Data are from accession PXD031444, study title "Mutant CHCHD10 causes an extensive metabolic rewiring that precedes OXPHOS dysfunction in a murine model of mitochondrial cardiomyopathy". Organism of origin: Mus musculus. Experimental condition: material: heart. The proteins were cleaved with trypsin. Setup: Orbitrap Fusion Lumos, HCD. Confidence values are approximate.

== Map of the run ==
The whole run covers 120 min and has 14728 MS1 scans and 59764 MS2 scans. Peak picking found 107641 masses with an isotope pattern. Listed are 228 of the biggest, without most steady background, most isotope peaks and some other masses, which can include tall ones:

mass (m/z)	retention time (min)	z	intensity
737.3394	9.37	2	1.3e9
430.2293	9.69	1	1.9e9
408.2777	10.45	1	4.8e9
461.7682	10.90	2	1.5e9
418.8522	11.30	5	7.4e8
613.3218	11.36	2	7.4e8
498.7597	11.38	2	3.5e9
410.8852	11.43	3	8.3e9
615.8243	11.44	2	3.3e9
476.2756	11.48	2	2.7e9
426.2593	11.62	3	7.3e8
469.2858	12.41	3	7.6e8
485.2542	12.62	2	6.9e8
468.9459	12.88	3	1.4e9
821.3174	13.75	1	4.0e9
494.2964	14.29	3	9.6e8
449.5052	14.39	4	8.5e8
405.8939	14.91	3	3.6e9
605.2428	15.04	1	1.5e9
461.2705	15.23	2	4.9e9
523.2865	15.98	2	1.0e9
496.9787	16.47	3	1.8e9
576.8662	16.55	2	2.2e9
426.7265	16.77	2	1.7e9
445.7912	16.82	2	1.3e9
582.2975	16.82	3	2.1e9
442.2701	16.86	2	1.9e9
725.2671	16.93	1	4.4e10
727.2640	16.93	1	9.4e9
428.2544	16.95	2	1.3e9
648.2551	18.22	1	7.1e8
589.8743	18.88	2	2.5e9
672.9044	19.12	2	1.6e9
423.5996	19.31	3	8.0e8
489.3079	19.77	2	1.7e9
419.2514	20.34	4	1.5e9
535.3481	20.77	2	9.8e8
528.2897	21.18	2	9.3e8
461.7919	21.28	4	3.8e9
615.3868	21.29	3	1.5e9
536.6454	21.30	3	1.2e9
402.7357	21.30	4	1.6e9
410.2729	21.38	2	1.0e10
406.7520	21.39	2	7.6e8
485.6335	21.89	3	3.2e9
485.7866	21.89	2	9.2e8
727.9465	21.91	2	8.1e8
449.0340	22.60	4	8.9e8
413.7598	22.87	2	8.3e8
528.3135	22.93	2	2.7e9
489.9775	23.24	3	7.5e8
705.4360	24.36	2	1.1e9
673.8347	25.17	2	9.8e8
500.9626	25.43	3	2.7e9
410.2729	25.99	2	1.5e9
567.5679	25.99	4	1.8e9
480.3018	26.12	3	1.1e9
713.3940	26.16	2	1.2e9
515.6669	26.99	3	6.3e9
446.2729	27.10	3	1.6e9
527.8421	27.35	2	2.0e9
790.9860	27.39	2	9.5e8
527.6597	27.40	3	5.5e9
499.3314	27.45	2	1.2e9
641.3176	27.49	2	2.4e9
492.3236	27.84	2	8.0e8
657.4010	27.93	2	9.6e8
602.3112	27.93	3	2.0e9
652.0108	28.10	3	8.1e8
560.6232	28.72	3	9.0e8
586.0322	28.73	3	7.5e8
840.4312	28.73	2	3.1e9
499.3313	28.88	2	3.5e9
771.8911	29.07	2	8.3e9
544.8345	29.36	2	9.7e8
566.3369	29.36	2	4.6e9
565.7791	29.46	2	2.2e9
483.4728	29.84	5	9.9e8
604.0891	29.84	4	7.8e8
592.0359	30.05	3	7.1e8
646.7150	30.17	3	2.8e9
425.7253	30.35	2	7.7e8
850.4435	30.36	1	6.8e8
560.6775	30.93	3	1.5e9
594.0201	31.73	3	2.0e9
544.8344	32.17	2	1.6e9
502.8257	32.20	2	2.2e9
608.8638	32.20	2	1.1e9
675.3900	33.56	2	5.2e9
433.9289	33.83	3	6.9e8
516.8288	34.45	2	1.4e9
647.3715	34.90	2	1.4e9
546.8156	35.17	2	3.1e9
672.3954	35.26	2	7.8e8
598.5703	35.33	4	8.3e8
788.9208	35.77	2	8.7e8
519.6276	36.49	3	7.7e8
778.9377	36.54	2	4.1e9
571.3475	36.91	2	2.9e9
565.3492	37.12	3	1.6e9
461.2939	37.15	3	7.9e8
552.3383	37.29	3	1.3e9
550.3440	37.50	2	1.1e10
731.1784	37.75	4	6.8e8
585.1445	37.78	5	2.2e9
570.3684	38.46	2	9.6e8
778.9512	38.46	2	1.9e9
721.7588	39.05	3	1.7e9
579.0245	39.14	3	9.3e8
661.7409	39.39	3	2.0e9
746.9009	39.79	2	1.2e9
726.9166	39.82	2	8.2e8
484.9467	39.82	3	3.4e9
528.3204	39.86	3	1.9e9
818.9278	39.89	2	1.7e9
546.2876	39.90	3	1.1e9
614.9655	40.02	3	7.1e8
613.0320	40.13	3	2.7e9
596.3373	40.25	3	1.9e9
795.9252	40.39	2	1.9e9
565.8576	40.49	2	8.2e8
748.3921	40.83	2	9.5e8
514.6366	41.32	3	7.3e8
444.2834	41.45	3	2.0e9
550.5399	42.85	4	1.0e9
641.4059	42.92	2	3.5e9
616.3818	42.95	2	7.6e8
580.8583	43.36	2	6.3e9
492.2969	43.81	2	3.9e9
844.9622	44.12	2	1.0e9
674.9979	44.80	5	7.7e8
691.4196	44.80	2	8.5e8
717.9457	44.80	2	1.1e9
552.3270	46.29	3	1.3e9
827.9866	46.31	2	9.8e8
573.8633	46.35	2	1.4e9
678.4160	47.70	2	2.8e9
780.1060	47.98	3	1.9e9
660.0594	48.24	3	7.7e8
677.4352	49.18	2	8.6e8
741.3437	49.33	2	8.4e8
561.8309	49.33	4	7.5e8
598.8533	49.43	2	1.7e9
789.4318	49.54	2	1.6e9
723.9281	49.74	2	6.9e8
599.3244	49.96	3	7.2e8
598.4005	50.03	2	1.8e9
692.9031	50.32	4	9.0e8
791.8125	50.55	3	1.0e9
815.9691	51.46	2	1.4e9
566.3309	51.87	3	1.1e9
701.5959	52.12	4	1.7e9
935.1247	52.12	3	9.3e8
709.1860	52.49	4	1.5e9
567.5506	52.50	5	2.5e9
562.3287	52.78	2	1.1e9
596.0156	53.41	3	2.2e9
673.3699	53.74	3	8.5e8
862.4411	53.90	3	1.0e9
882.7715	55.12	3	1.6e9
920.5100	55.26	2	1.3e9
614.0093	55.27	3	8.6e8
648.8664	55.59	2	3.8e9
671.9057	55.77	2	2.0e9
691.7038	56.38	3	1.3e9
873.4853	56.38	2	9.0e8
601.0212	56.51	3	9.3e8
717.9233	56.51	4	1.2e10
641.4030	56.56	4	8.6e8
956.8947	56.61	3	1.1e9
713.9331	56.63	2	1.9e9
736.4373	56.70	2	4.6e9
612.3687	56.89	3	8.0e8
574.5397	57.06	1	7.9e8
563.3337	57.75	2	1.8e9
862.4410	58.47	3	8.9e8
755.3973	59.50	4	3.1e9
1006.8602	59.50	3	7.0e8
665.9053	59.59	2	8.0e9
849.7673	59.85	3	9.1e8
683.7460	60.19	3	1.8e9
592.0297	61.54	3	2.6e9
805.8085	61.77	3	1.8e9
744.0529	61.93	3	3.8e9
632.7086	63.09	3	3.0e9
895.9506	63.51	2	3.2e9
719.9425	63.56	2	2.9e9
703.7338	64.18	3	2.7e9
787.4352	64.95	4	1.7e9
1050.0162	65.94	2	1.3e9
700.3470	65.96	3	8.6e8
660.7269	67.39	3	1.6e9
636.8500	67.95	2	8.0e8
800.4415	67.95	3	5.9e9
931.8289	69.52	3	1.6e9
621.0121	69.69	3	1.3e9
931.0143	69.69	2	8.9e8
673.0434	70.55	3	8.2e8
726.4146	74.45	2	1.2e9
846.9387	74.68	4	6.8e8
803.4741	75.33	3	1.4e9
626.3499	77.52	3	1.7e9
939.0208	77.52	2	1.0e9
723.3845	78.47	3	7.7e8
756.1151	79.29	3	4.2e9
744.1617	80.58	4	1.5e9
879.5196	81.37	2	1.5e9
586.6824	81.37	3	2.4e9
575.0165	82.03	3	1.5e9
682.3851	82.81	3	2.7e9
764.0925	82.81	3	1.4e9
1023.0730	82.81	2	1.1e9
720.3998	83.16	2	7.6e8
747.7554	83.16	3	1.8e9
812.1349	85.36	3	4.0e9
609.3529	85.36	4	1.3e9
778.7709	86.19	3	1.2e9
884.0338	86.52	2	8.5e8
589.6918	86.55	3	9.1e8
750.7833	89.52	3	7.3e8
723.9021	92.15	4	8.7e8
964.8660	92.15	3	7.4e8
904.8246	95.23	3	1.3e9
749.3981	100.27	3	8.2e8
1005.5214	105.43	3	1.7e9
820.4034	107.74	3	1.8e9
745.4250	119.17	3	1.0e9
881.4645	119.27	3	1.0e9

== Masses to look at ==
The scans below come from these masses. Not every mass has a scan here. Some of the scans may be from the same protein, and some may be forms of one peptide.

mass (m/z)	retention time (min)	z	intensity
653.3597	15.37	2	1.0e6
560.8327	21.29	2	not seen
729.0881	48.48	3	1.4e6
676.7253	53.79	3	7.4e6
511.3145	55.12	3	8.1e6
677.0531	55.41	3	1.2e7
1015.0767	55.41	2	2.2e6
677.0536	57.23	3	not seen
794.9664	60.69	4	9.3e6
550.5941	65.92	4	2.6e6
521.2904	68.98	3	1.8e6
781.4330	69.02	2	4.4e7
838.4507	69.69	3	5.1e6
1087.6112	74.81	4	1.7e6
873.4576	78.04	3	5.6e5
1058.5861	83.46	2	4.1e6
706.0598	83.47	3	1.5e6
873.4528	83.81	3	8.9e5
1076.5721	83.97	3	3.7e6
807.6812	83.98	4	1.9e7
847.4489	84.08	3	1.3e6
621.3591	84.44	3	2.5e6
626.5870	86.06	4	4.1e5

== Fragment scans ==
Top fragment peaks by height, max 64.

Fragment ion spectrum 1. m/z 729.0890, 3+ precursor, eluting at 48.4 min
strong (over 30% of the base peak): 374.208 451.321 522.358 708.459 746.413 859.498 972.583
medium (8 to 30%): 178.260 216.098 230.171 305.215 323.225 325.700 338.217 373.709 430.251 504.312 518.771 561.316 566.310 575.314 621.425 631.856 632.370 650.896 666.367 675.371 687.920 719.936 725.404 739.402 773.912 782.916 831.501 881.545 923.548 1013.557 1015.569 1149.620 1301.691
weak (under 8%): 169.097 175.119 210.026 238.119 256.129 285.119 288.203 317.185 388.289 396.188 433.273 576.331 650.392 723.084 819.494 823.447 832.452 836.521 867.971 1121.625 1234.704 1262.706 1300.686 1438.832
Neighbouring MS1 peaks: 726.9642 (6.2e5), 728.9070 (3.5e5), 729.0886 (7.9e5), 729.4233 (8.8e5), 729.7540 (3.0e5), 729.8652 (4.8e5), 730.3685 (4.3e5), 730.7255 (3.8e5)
What each peak is:
- y1, 451.321
- y2, 522.358
- y3, 621.425
- y4, 708.459
- y5, 836.521
- y6, 923.548
- b3++, 317.185
- b4++, 374.208
- b7++, 518.771
- b8, 1149.620
- b8++, 575.314
- b9, 1262.706
- b9++, 631.856
- b10++, 675.371
- b11++, 739.402
- b12++, 782.916
- b13++, 832.452
- b14++, 867.971
- y5-NH3, 819.494
- b8-H2O++, 566.310
- b10-H2O++, 666.367
- b12-H2O++, 773.912
- b13-H2O++, 823.447
- a8, 1121.625
- a9, 1234.704
- precursor-H2O+++, 723.084
- internal NT, 216.098
- whole tag, 305.215
Interpretation: [TMTpro]-RGN[Deamidated]NTTSLLSQSVAK[TMTpro] [50%]; [TMTpro]-RGNN[Deamidated]TTSLLSQSVAK[TMTpro] [45%]
Positional isomers that this scan does not fully resolve.
Source protein: Cytochrome b-c1 complex subunit 2, mitochondrial (Uqcrc2, Q9DB77)

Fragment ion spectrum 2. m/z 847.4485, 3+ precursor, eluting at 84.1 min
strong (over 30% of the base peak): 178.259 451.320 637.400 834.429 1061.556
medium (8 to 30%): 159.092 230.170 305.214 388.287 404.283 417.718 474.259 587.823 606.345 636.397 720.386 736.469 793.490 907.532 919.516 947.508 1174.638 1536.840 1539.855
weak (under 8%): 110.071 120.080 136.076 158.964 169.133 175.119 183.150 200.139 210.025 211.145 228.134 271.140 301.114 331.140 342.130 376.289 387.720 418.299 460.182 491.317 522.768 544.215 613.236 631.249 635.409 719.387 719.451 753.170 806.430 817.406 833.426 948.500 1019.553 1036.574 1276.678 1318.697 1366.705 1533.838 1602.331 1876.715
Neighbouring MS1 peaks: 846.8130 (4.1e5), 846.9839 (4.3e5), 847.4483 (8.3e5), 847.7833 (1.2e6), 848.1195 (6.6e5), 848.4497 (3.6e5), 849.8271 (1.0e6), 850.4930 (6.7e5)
What each peak is:
- y1, 451.320
- y2, 637.400
- y3, 736.469
- y4, 793.490
- y5, 907.532
- y6, 1036.574
- y9, 1366.705
- b1, 404.283
- b2, 491.317
- b3, 606.345
- b4, 720.386
- b5, 834.429
- b6, 947.508
- b7, 1061.556
- b8, 1174.638
- b10, 1318.697
- y6-NH3, 1019.553
- b5-NH3, 817.406
- a1, 376.289
- a5, 806.430
- a6, 919.516
- internal NI-CO, 200.139
- internal NI, 228.134
- internal NGV, 271.140
- internal ENG, 301.114
- internal SGW, 331.140
- internal SGWE, 460.182
- W immonium, 159.092
- whole tag, 305.214
Interpretation: [TMTpro]-VSDNNINISGWENGVWK[TMTpro] [90%]
Source protein: Peptide-N(4)-(N-acetyl-beta-glucosaminyl)asparagine amidase (Ngly1, Q9JI78)

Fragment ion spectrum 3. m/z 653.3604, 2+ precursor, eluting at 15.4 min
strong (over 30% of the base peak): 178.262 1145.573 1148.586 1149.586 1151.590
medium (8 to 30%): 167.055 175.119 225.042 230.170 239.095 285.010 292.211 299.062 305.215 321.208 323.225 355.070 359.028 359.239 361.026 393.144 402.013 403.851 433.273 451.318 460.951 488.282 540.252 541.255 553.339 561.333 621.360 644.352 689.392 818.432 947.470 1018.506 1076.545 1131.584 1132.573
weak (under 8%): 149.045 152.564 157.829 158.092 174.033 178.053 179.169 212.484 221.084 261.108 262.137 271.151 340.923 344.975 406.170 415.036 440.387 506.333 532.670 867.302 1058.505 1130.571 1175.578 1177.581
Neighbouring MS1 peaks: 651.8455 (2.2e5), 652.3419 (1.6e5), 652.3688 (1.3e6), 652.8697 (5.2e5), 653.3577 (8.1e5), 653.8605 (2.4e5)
What each peak is:
- y1, 175.119
- y3, 359.239
- y4, 488.282
- b1, 433.273
- b2, 561.333
- b3, 689.392
- b4, 818.432
- b5, 947.470
- b6, 1018.506
- b7, 1131.584
- y1-NH3, 158.092
- precursor-H2O++, 644.352
- whole tag, 305.215
Interpretation: [TMTpro]-QQQEEALR [90%]
Source protein: GRB10-interacting GYF protein 2 (Gigyf2, Q6Y7W8)

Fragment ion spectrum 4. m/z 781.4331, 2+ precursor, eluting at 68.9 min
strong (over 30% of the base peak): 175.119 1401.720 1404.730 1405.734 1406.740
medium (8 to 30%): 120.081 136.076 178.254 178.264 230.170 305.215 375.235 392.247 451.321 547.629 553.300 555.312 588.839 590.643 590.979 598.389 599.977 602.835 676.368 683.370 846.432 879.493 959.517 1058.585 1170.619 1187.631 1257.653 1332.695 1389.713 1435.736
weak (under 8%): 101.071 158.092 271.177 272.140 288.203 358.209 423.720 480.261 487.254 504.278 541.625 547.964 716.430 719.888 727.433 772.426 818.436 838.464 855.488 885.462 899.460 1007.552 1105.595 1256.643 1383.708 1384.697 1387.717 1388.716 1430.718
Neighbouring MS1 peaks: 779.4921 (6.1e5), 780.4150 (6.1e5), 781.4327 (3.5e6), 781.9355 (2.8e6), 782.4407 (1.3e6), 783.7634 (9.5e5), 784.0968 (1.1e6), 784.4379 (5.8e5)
What each peak is:
- y1, 175.119
- y2, 288.203
- y3, 375.235
- y4, 504.278
- y6, 716.430
- y7, 879.493
- y8, 1007.552
- y9, 1170.619
- b1, 392.247
- b2, 555.312
- b3, 683.370
- b4, 846.432
- b5, 959.517
- b6, 1058.585
- b7, 1187.631
- y1-NH3, 158.092
- y2-NH3, 271.177
- y3-NH3, 358.209
- y4-NH3, 487.254
- b8-H2O, 1256.643
- a4, 818.436
- precursor-H2O++, 772.426
- Q immonium, 101.071
- Y immonium, 136.076
- whole tag, 305.215
Interpretation: [TMTpro]-SYQYLVESIR [99%]
Source protein: 2-methoxy-6-polyprenyl-1,4-benzoquinol methylase, mitochondrial (Coq5, Q9CXI0)

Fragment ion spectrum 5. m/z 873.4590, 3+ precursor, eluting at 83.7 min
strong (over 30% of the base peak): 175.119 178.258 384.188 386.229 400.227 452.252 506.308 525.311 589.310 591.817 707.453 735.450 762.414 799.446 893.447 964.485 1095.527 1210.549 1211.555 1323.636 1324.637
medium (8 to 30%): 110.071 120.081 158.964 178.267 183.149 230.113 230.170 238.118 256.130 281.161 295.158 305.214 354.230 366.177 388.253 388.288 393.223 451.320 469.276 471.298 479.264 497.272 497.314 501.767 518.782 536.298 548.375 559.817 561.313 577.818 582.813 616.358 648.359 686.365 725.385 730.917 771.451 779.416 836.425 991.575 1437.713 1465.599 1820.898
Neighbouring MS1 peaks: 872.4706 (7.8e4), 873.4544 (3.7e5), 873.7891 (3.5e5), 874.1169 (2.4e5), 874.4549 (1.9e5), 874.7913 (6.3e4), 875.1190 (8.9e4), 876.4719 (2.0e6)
What each peak is:
- y1, 175.119
- y3, 393.223
- y4, 506.308
- y8, 836.425
- y9, 893.447
- y10, 964.485
- y11, 1095.527
- y12, 1210.549
- y13, 1323.636
- b1, 452.252
- b2, 589.310
- b2++, 295.158
- b3, 686.365
- b4, 799.446
- b4++, 400.227
- b8++, 591.817
- b9++, 648.359
- b11++, 762.414
- b2-CH4SO, 525.311
- b4-CH4SO, 735.450
- b7-H2O++, 518.782
- b8-H2O++, 582.813
- a2, 561.313
- a4, 771.451
- internal TQ, 230.113
- internal PGT-H2O, 238.118
- internal PGT, 256.130
- internal PGTQ, 384.188
- internal PGTQL, 497.272
- H immonium, 110.071
- F immonium, 120.081
- whole tag, 305.214
- y12 M+1, 1211.555
- y13 M+1, 1324.637
Interpretation: [TMTpro]-M[Oxidation]HPLPGTQLLDMAGGTGDIAFR [90%]
Source protein: 2-methoxy-6-polyprenyl-1,4-benzoquinol methylase, mitochondrial (Coq5, Q9CXI0)

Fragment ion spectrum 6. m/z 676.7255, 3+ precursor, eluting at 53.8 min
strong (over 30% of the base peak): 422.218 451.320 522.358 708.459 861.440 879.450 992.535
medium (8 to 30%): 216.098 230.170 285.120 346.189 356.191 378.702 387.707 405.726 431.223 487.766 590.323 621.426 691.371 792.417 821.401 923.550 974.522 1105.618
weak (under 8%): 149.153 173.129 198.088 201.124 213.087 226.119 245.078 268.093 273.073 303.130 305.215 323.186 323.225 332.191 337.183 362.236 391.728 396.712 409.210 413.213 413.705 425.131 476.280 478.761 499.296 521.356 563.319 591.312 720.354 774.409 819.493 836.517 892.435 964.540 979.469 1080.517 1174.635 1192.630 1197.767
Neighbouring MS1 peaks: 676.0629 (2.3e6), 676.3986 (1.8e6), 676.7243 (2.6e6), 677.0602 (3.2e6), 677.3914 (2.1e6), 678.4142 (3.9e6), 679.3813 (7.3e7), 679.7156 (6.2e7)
What each peak is:
- y1, 451.320
- y2, 522.358
- y3, 621.426
- y4, 708.459
- y5, 836.517
- y6, 923.550
- b1, 362.236
- b2, 476.280
- b3, 590.323
- b4, 691.371
- b5, 792.417
- b6, 879.450
- b7, 992.535
- b8, 1105.618
- y5-NH3, 819.493
- b5-H2O, 774.409
- b6-H2O, 861.440
- b7-H2O, 974.522
- b9-H2O, 1174.635
- a7, 964.540
- internal SL-CO, 173.129
- internal NT-H2O, 198.088
- internal SL, 201.124
- internal NT, 216.098
- internal SQS-H2O, 285.120
- internal SQS, 303.130
- whole tag, 305.215
Interpretation: [TMTpro]-GNNTTSLLSQSVAK[TMTpro] [99%]
Source protein: Cytochrome b-c1 complex subunit 2, mitochondrial (Uqcrc2, Q9DB77)

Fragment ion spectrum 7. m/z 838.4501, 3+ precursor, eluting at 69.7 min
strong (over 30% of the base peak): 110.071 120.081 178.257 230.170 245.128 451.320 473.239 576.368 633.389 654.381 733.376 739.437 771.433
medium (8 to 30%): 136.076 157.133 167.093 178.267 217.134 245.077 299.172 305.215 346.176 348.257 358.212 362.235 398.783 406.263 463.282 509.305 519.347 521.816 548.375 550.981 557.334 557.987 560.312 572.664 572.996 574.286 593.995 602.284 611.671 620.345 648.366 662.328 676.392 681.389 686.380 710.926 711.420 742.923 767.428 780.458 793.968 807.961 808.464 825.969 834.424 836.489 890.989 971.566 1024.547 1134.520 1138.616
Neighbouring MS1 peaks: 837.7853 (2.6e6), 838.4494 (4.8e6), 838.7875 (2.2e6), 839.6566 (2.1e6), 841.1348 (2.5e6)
What each peak is:
- y6, 733.376
- y7, 834.424
- b4++, 521.816
- b5++, 557.334
- b8++, 686.380
- b9++, 742.923
- b10++, 771.433
- internal TPF, 346.176
- internal PFL, 358.212
- internal PFLD, 473.239
- internal PFLDE, 602.284
- H immonium, 110.071
- F immonium, 120.081
- whole tag, 305.215
Interpretation: [TMTpro]-K[TMTpro]SM[Oxidation]AASGNLGHTPFLDEL via the M+1 peak [75%]
Source protein: Cytochrome b-c1 complex subunit 2, mitochondrial (Uqcrc2, Q9DB77), if the peptide is right

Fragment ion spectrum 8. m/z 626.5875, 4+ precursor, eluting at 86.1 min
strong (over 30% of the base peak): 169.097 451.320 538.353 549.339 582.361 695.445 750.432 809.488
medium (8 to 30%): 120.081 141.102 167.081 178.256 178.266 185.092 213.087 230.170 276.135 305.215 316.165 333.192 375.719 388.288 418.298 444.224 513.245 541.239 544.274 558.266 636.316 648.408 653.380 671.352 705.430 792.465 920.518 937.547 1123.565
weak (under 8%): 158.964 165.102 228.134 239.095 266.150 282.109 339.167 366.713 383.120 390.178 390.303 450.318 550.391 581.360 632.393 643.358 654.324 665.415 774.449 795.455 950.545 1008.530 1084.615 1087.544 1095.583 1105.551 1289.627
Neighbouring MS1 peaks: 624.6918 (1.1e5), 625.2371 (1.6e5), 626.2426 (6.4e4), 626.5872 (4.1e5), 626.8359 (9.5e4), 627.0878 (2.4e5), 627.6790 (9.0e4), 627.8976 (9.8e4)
What each peak is:
- y1, 451.320
- y2, 538.353
- y3, 653.380
- y4, 750.432
- y4++, 375.719
- y6, 950.545
- b1, 418.298
- b2, 549.339
- b3, 648.408
- b4, 705.430
- b5, 792.465
- b7, 1008.530
- b8, 1123.565
- y4-H2O++, 366.713
- b5-H2O, 774.449
- b8-H2O, 1105.551
- b10-H2O, 1289.627
- a1, 390.303
- internal PS-H2O, 167.081
- internal PS, 185.092
- internal DP, 213.087
- F immonium, 120.081
- whole tag, 305.215
Interpretation: [TMTpro]-IMVGSTDDPSVFSLPDSK[TMTpro] [99%]
Source protein: 5'-AMP-activated protein kinase subunit beta-2 (Prkab2, Q6PAM0)

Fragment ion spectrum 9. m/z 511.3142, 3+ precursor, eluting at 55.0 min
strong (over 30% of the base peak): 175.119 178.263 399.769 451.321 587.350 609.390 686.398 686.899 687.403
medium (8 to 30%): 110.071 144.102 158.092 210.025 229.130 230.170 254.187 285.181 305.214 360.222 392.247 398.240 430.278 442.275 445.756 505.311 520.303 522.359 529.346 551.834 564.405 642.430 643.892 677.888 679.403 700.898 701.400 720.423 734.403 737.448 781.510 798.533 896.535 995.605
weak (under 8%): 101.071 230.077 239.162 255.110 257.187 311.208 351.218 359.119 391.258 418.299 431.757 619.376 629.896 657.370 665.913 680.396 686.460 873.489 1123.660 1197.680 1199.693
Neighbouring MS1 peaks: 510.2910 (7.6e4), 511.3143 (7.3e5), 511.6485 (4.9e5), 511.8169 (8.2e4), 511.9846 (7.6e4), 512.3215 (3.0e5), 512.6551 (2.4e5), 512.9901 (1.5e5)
What each peak is:
- y1, 175.119
- y4, 430.278
- y5, 529.346
- y6, 642.430
- y7, 798.533
- y7++, 399.769
- b1, 392.247
- b2, 520.303
- b3, 619.376
- b4, 734.403
- b5++, 445.756
- b7++, 551.834
- b8++, 587.350
- b9++, 643.892
- y1-NH3, 158.092
- y2-NH3, 229.130
- y7-NH3, 781.510
- y7-NH3++, 391.258
- y8-NH3, 896.535
- y9-NH3, 995.605
- y10-NH3, 1123.660
- precursor-H2O+++, 505.311
- Q immonium, 101.071
- whole tag, 305.214
Interpretation: [TMTpro]-SQVDRLVALAR [99%]
Source protein: Isochorismatase domain-containing protein 2A (Isoc2a, P85094)

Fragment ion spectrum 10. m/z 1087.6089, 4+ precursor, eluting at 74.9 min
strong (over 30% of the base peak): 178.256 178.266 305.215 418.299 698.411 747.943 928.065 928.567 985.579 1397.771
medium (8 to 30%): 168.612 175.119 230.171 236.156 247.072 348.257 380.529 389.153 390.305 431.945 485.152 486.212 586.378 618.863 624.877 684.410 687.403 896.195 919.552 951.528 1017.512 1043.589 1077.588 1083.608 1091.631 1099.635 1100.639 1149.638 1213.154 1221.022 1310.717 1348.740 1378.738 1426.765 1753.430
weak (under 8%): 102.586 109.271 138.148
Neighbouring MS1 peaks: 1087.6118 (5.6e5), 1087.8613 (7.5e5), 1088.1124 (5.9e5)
What each peak is:
- y1, 175.119
- y11++, 618.863
- y14++, 928.065
- y15++, 985.579
- y17++, 1099.635
- y22++, 1426.765
- b1, 418.299
- b4, 687.403
- b6++, 624.877
- b7++, 698.411
- b8++, 747.943
- y14-NH3++, 919.552
- a1, 390.305
- whole tag, 305.215
- y14++ M+1, 928.567
Interpretation: [TMTpro]-LPGDK[TMTpro]EFVPWQQDLDDSVK[TMTpro]PAQQARPTVIR via the M+1 peak [85%]
Source protein: 5'-AMP-activated protein kinase subunit beta-2 (Prkab2, Q6PAM0)

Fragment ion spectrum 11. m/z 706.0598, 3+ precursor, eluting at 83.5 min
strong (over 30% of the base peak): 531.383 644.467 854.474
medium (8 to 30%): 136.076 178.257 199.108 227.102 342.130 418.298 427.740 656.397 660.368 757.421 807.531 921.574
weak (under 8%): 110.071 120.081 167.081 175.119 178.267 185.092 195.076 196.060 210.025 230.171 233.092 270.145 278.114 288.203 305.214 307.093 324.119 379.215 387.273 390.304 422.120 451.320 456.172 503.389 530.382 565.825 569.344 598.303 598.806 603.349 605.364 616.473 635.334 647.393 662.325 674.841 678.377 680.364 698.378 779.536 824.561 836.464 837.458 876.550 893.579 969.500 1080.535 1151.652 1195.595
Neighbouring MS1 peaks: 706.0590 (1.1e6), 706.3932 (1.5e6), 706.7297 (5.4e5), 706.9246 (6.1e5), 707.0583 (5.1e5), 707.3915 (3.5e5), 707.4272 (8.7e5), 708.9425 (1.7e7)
What each peak is:
- y1, 175.119
- y2, 288.203
- y3, 387.273
- y5, 603.349
- y6, 660.368
- y7, 757.421
- y7++, 379.215
- y8, 854.474
- y8++, 427.740
- y9, 969.500
- y11, 1195.595
- y11++, 598.303
- b1, 418.298
- b2, 531.383
- b3, 644.467
- b4, 807.531
- b5, 921.574
- y8-H2O, 836.464
- y10-H2O, 1080.535
- a1, 390.304
- a2, 503.389
- a3, 616.473
- a4, 779.536
- a5, 893.579
- internal PE-CO, 199.108
- internal PE, 227.102
- internal YN, 278.114
- internal PED-H2O, 324.119
- internal PED, 342.130
- internal NPED, 456.172
- Y immonium, 136.076
- whole tag, 305.214
- y11++ M+1, 598.806
Interpretation: [TMTpro]-LLIYNPEDPPGSEVLR [99%]
Source protein: Serum paraoxonase/lactonase 3 (Pon3, Q62087)

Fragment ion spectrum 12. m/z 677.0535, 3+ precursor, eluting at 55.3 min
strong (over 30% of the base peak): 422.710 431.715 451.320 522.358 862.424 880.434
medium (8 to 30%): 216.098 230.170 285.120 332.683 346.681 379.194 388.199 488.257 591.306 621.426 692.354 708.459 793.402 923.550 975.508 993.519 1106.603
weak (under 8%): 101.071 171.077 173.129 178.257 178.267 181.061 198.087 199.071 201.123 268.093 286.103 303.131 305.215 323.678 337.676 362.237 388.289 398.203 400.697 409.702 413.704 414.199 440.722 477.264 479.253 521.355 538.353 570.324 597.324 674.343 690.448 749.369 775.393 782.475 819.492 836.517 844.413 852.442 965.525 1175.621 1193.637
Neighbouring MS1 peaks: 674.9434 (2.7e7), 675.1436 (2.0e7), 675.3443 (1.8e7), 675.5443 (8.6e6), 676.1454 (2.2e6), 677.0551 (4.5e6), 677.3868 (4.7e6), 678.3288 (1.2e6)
Against scan 6, this peptide measures about 0.98 Da heavier. The peaks in common include scan 6's b1, y1, y2, y3, y4, y5 and y6. Moved by the same mass: that scan's b2 to 477.264, b3 to 591.306, b4 to 692.354, b5 to 793.402, b6 to 880.434.
What each peak is:
- y1, 451.320
- y2, 522.358
- y3, 621.426
- y4, 708.459
- y5, 836.517
- y6, 923.550
- b1, 362.237
- b2, 477.264
- b3, 591.306
- b4, 692.354
- b5, 793.402
- b6, 880.434
- b7, 993.519
- b8, 1106.603
- b9, 1193.637
- y4-H2O, 690.448
- y5-NH3, 819.492
- b4-H2O, 674.343
- b5-H2O, 775.393
- b6-H2O, 862.424
- b7-H2O, 975.508
- b9-H2O, 1175.621
- a6, 852.442
- a7, 965.525
- internal SL-CO, 173.129
- internal NT-H2O, 198.087
- internal SL, 201.123
- internal NT, 216.098
- internal SQS-H2O, 285.120
- internal SQS, 303.131
- Q immonium, 101.071
- whole tag, 305.215
Interpretation: [TMTpro]-GN[Deamidated]NTTSLLSQSVAK[TMTpro] [98%]
Source protein: Cytochrome b-c1 complex subunit 2, mitochondrial (Uqcrc2, Q9DB77)

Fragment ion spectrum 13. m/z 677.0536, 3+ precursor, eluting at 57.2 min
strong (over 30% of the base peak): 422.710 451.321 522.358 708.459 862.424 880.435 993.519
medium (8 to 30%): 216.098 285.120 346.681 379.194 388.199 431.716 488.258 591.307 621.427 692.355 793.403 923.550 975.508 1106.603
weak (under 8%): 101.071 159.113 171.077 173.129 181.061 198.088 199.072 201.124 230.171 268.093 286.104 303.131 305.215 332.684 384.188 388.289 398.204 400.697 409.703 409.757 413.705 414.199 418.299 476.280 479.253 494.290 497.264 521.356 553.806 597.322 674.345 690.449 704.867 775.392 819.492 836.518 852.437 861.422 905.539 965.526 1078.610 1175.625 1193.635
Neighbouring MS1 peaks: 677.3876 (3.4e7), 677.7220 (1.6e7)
Same precursor as scan 12, but 2 min later. A modification may sit on another residue here, which would move the fragments between the two sites. Shared peaks include that scan's b8, b9, y1, y2, y3, y4, y5 and y6.
What each peak is:
- y1, 451.321
- y2, 522.358
- y3, 621.427
- y4, 708.459
- y5, 836.518
- y6, 923.550
- b2, 476.280
- b3, 591.307
- b4, 692.355
- b5, 793.403
- b6, 880.435
- b7, 993.519
- b8, 1106.603
- b9, 1193.635
- y4-H2O, 690.449
- y5-NH3, 819.492
- y5-H2O++, 409.757
- y6-H2O, 905.539
- b4-H2O, 674.345
- b5-H2O, 775.392
- b6-H2O, 862.424
- b7-H2O, 975.508
- b9-H2O, 1175.625
- a6, 852.437
- a7, 965.526
- a8, 1078.610
- internal SL-CO, 173.129
- internal SQ-H2O, 198.088
- internal SL, 201.124
- internal SQ, 216.098
- internal SQS-H2O, 285.120
- internal SQS, 303.131
- Q immonium, 101.071
- whole tag, 305.215
Interpretation: [TMTpro]-GNN[Deamidated]TTSLLSQSVAK[TMTpro] [95%]
Source protein: Cytochrome b-c1 complex subunit 2, mitochondrial (Uqcrc2, Q9DB77)

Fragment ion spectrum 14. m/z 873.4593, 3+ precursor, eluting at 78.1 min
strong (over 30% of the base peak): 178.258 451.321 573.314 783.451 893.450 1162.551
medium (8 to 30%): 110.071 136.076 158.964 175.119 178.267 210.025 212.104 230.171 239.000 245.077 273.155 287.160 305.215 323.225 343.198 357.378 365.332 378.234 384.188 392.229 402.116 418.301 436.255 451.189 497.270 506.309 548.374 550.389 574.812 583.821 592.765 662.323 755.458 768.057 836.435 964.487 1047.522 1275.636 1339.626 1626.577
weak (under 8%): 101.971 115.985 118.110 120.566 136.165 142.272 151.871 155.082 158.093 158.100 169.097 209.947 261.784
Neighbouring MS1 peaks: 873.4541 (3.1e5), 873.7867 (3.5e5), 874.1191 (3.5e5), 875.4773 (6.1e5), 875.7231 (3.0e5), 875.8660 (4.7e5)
The same precursor as scan 5, but 6 min earlier. A modification may sit on another residue here, which would move the fragments between the two sites. The peaks in common include that scan's y1, y4, y8, y9 and y10.
What each peak is:
- y1, 175.119
- y4, 506.309
- y8, 836.435
- y9, 893.450
- y10, 964.487
- y13, 1339.626
- b1, 436.255
- b2, 573.314
- b2++, 287.160
- b4, 783.451
- b4++, 392.229
- b8++, 583.821
- y1-NH3, 158.093
- y11-CH4SO, 1047.522
- y12-CH4SO, 1162.551
- y13-CH4SO, 1275.636
- b8-H2O++, 574.812
- a4, 755.458
- internal TQL, 343.198
- internal PGTQ, 384.188
- internal PGTQL, 497.270
- H immonium, 110.071
- whole tag, 305.215
Interpretation: [TMTpro]-MHPLPGTQLLDM[Oxidation]AGGTGDIAFR [90%]
Source protein: 2-methoxy-6-polyprenyl-1,4-benzoquinol methylase, mitochondrial (Coq5, Q9CXI0)

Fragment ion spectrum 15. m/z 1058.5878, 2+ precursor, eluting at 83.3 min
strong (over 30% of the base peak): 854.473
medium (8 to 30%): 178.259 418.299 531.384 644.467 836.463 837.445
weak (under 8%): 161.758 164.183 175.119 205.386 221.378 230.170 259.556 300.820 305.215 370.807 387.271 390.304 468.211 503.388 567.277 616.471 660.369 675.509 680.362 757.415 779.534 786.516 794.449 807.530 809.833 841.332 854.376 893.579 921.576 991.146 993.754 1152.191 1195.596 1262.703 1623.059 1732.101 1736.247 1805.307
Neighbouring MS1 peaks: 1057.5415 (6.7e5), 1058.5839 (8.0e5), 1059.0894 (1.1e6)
The same neutral mass as scan 11, in a different charge state and at about the same time. Recurring here: scan 11's b4, b5, y1, y3, y6, y7, y8 and y11.
What each peak is:
- y1, 175.119
- y3, 387.271
- y6, 660.369
- y7, 757.415
- y8, 854.473
- y11, 1195.596
- b1, 418.299
- b2, 531.384
- b3, 644.467
- b4, 807.530
- b5, 921.576
- b8, 1262.703
- y8-H2O, 836.463
- y8-NH3, 837.445
- a1, 390.304
- a2, 503.388
- a3, 616.471
- a4, 779.534
- a5, 893.579
- internal PPGSE, 468.211
- internal PPGSEV, 567.277
- whole tag, 305.215
Interpretation: [TMTpro]-LLIYNPEDPPGSEVLR [99%]
Source protein: Serum paraoxonase/lactonase 3 (Pon3, Q62087)

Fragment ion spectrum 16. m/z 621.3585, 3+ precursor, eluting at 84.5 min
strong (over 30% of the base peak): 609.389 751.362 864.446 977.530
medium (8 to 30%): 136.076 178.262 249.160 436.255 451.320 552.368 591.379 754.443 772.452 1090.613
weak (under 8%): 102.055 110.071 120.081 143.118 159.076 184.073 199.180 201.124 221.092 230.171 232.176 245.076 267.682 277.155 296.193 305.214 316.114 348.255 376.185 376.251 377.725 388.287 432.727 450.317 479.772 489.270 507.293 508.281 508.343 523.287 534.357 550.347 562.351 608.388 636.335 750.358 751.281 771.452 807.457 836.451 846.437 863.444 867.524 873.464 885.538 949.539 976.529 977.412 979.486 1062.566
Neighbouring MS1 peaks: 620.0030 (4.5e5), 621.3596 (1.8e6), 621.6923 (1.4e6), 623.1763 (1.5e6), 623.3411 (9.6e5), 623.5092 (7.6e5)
What each peak is:
- y1, 451.320
- y2, 552.368
- y3, 609.389
- y4, 772.452
- y5, 885.538
- b1, 436.255
- b2, 507.293
- b3, 636.335
- b4, 751.362
- b5, 864.446
- b6, 977.530
- b7, 1090.613
- y2-H2O, 534.357
- y2-H2O++, 267.682
- y3-H2O, 591.379
- y3-H2O++, 296.193
- y4-H2O, 754.443
- y4-H2O++, 377.725
- y5-H2O, 867.524
- b5-H2O, 846.437
- a5, 836.451
- a6, 949.539
- internal GT, 159.076
- internal YG, 221.092
- internal ED, 245.076
- internal LY-CO, 249.160
- internal LY, 277.155
- internal AED, 316.114
- E immonium, 102.055
- Y immonium, 136.076
- whole tag, 305.214
Interpretation: [TMTpro]-MAEDLILYGTK[TMTpro] [99%]
Source protein: Argininosuccinate lyase (Asl, Q91YI0)

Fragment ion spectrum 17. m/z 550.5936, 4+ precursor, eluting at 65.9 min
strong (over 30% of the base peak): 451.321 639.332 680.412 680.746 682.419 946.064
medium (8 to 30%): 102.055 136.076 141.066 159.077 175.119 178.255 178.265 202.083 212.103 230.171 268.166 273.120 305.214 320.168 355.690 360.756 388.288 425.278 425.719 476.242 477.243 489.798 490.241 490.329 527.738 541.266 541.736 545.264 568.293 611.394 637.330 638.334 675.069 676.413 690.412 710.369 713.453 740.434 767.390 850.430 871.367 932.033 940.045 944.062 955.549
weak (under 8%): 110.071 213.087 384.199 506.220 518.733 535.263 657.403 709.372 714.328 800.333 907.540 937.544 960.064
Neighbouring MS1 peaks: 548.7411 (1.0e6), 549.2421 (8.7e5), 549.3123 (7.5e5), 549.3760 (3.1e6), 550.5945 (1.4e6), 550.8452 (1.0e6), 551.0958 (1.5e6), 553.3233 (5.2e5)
What each peak is:
- y1, 175.119
- y3++, 360.756
- y4++, 425.278
- y5++, 489.798
- b3++, 490.329
- b5++, 611.394
- b7++, 740.434
- E immonium, 102.055
- whole tag, 305.214
Interpretation: [TMTpro]-IK[TMTpro]ELEEELK[TMTpro]R [90%]
Source protein: C-Jun-amino-terminal kinase-interacting protein 3 (Mapk8ip3, Q9ESN9)

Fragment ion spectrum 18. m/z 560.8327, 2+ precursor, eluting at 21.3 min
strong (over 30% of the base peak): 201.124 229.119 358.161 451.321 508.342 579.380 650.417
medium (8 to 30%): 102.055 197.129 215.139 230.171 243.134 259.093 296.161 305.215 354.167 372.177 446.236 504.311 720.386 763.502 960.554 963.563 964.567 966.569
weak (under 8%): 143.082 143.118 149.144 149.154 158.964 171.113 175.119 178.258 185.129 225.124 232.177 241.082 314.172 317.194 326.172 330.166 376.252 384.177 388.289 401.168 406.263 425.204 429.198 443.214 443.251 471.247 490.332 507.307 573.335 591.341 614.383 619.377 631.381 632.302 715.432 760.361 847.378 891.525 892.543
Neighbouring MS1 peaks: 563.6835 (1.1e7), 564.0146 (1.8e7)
What each peak is:
- y1, 451.321
- y2, 508.342
- y3, 579.380
- y4, 650.417
- y5, 763.502
- y6, 892.543
- b2, 229.119
- b3, 358.161
- b4, 471.247
- y2-H2O, 490.332
- a2, 201.124
- a3, 330.166
- a4, 443.251
- internal AA, 143.082
- internal IA, 185.129
- internal EI-CO, 215.139
- internal EI-H2O, 225.124
- internal EE-H2O, 241.082
- internal EI, 243.134
- internal EE, 259.093
- internal EIA-H2O, 296.161
- internal EIA, 314.172
- internal EEI-H2O, 354.167
- internal EEI, 372.177
- internal EEIA, 443.214
- E immonium, 102.055
- whole tag, 305.215
Interpretation: VEEIAAGK[TMTpro] [99%]
Source protein: Large ribosomal subunit protein eL20 (Rpl18a, P62717)

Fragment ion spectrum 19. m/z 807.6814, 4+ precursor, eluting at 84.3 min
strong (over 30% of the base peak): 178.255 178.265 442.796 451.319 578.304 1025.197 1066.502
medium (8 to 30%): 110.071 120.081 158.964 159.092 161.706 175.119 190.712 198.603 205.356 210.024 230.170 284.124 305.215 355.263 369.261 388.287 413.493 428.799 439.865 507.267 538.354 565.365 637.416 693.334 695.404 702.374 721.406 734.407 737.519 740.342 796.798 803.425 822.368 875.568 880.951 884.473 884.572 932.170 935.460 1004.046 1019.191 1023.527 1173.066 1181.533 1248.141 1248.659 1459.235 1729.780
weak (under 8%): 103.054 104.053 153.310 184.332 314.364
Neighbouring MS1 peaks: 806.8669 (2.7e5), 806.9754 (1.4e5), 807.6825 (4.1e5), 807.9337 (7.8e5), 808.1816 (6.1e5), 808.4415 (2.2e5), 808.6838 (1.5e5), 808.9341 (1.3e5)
What each peak is:
- y1, 175.119
- y4, 507.267
- y5, 578.304
- y6, 693.334
- y7, 822.368
- y8, 935.460
- y9, 1066.502
- y10, 1181.533
- y12++, 880.951
- b1, 737.519
- b1++, 369.261
- b2++, 442.796
- b7++, 734.407
- b10+++, 721.406
- precursor-NH3++++, 803.425
- internal DFK[TMTpro], 695.404
- M immonium, 104.053
- F immonium, 120.081
- whole tag, 305.215
Interpretation: [TMTpro]-K[TMTpro]FPNQEDFK[TMTpro]DMIEDAGFQR [99%]
Source protein: 2-methoxy-6-polyprenyl-1,4-benzoquinol methylase, mitochondrial (Coq5, Q9CXI0)

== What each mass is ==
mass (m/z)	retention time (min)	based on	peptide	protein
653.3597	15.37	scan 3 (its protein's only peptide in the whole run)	[TMTpro]-QQQEEALR	Gigyf2 (rests on one peptide)
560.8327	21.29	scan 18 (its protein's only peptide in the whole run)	VEEIAAGK[TMTpro]	Rpl18a (rests on one peptide)
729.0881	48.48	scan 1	[TMTpro]-RGN[Deamidated]NTTSLLSQSVAK[TMTpro] (site uncertain)	Uqcrc2
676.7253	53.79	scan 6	[TMTpro]-GNNTTSLLSQSVAK[TMTpro]	Uqcrc2
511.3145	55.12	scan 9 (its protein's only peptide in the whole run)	[TMTpro]-SQVDRLVALAR	Isoc2a (rests on one peptide)
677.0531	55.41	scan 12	[TMTpro]-GN[Deamidated]NTTSLLSQSVAK[TMTpro]	Uqcrc2
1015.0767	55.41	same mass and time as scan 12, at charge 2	[TMTpro]-GN[Deamidated]NTTSLLSQSVAK[TMTpro]	Uqcrc2
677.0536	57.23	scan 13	[TMTpro]-GNN[Deamidated]TTSLLSQSVAK[TMTpro]	Uqcrc2
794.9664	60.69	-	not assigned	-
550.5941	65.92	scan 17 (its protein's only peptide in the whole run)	[TMTpro]-IK[TMTpro]ELEEELK[TMTpro]R	Mapk8ip3 (rests on one peptide)
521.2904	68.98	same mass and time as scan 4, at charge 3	[TMTpro]-SYQYLVESIR	Coq5
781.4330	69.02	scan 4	[TMTpro]-SYQYLVESIR	Coq5
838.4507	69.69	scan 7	[TMTpro]-K[TMTpro]SM[Oxidation]AASGNLGHTPFLDEL via the M+1 peak (uncertain)	Uqcrc2, if the peptide is right
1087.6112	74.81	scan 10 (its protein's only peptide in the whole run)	[TMTpro]-LPGDK[TMTpro]EFVPWQQDLDDSVK[TMTpro]PAQQARPTVIR via the M+1 peak	Prkab2 (rests on one peptide)
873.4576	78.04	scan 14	[TMTpro]-MHPLPGTQLLDM[Oxidation]AGGTGDIAFR	Coq5
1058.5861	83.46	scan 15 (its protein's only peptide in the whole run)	[TMTpro]-LLIYNPEDPPGSEVLR	Pon3 (rests on one peptide)
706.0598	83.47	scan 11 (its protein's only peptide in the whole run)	[TMTpro]-LLIYNPEDPPGSEVLR	Pon3 (rests on one peptide)
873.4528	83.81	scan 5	[TMTpro]-M[Oxidation]HPLPGTQLLDMAGGTGDIAFR	Coq5
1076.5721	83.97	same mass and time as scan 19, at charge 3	[TMTpro]-K[TMTpro]FPNQEDFK[TMTpro]DMIEDAGFQR	Coq5
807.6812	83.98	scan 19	[TMTpro]-K[TMTpro]FPNQEDFK[TMTpro]DMIEDAGFQR	Coq5
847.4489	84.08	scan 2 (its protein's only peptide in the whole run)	[TMTpro]-VSDNNINISGWENGVWK[TMTpro]	Ngly1 (rests on one peptide)
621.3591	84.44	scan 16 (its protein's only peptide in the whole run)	[TMTpro]-MAEDLILYGTK[TMTpro]	Asl (rests on one peptide)
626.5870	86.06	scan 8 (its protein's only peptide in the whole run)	[TMTpro]-IMVGSTDDPSVFSLPDSK[TMTpro]	Prkab2 (rests on one peptide)

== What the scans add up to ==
- Scans 1, 6, 12 and 13: 2 peptides of Cytochrome b-c1 complex subunit 2, mitochondrial (Uqcrc2, Q9DB77). These scans cover residues 301-315 of its 453 residues. Scan 7 may belong here too.
- Scans 4, 5, 14 and 19: 3 peptides of 2-methoxy-6-polyprenyl-1,4-benzoquinol methylase, mitochondrial (Coq5, Q9CXI0). These scans cover residues 102-123 and 280-308 of its 327 residues.
- Scans 8 and 10: 2 peptides of 5'-AMP-activated protein kinase subunit beta-2 (Prkab2, Q6PAM0). These scans cover residues 34-81 of its 271 residues.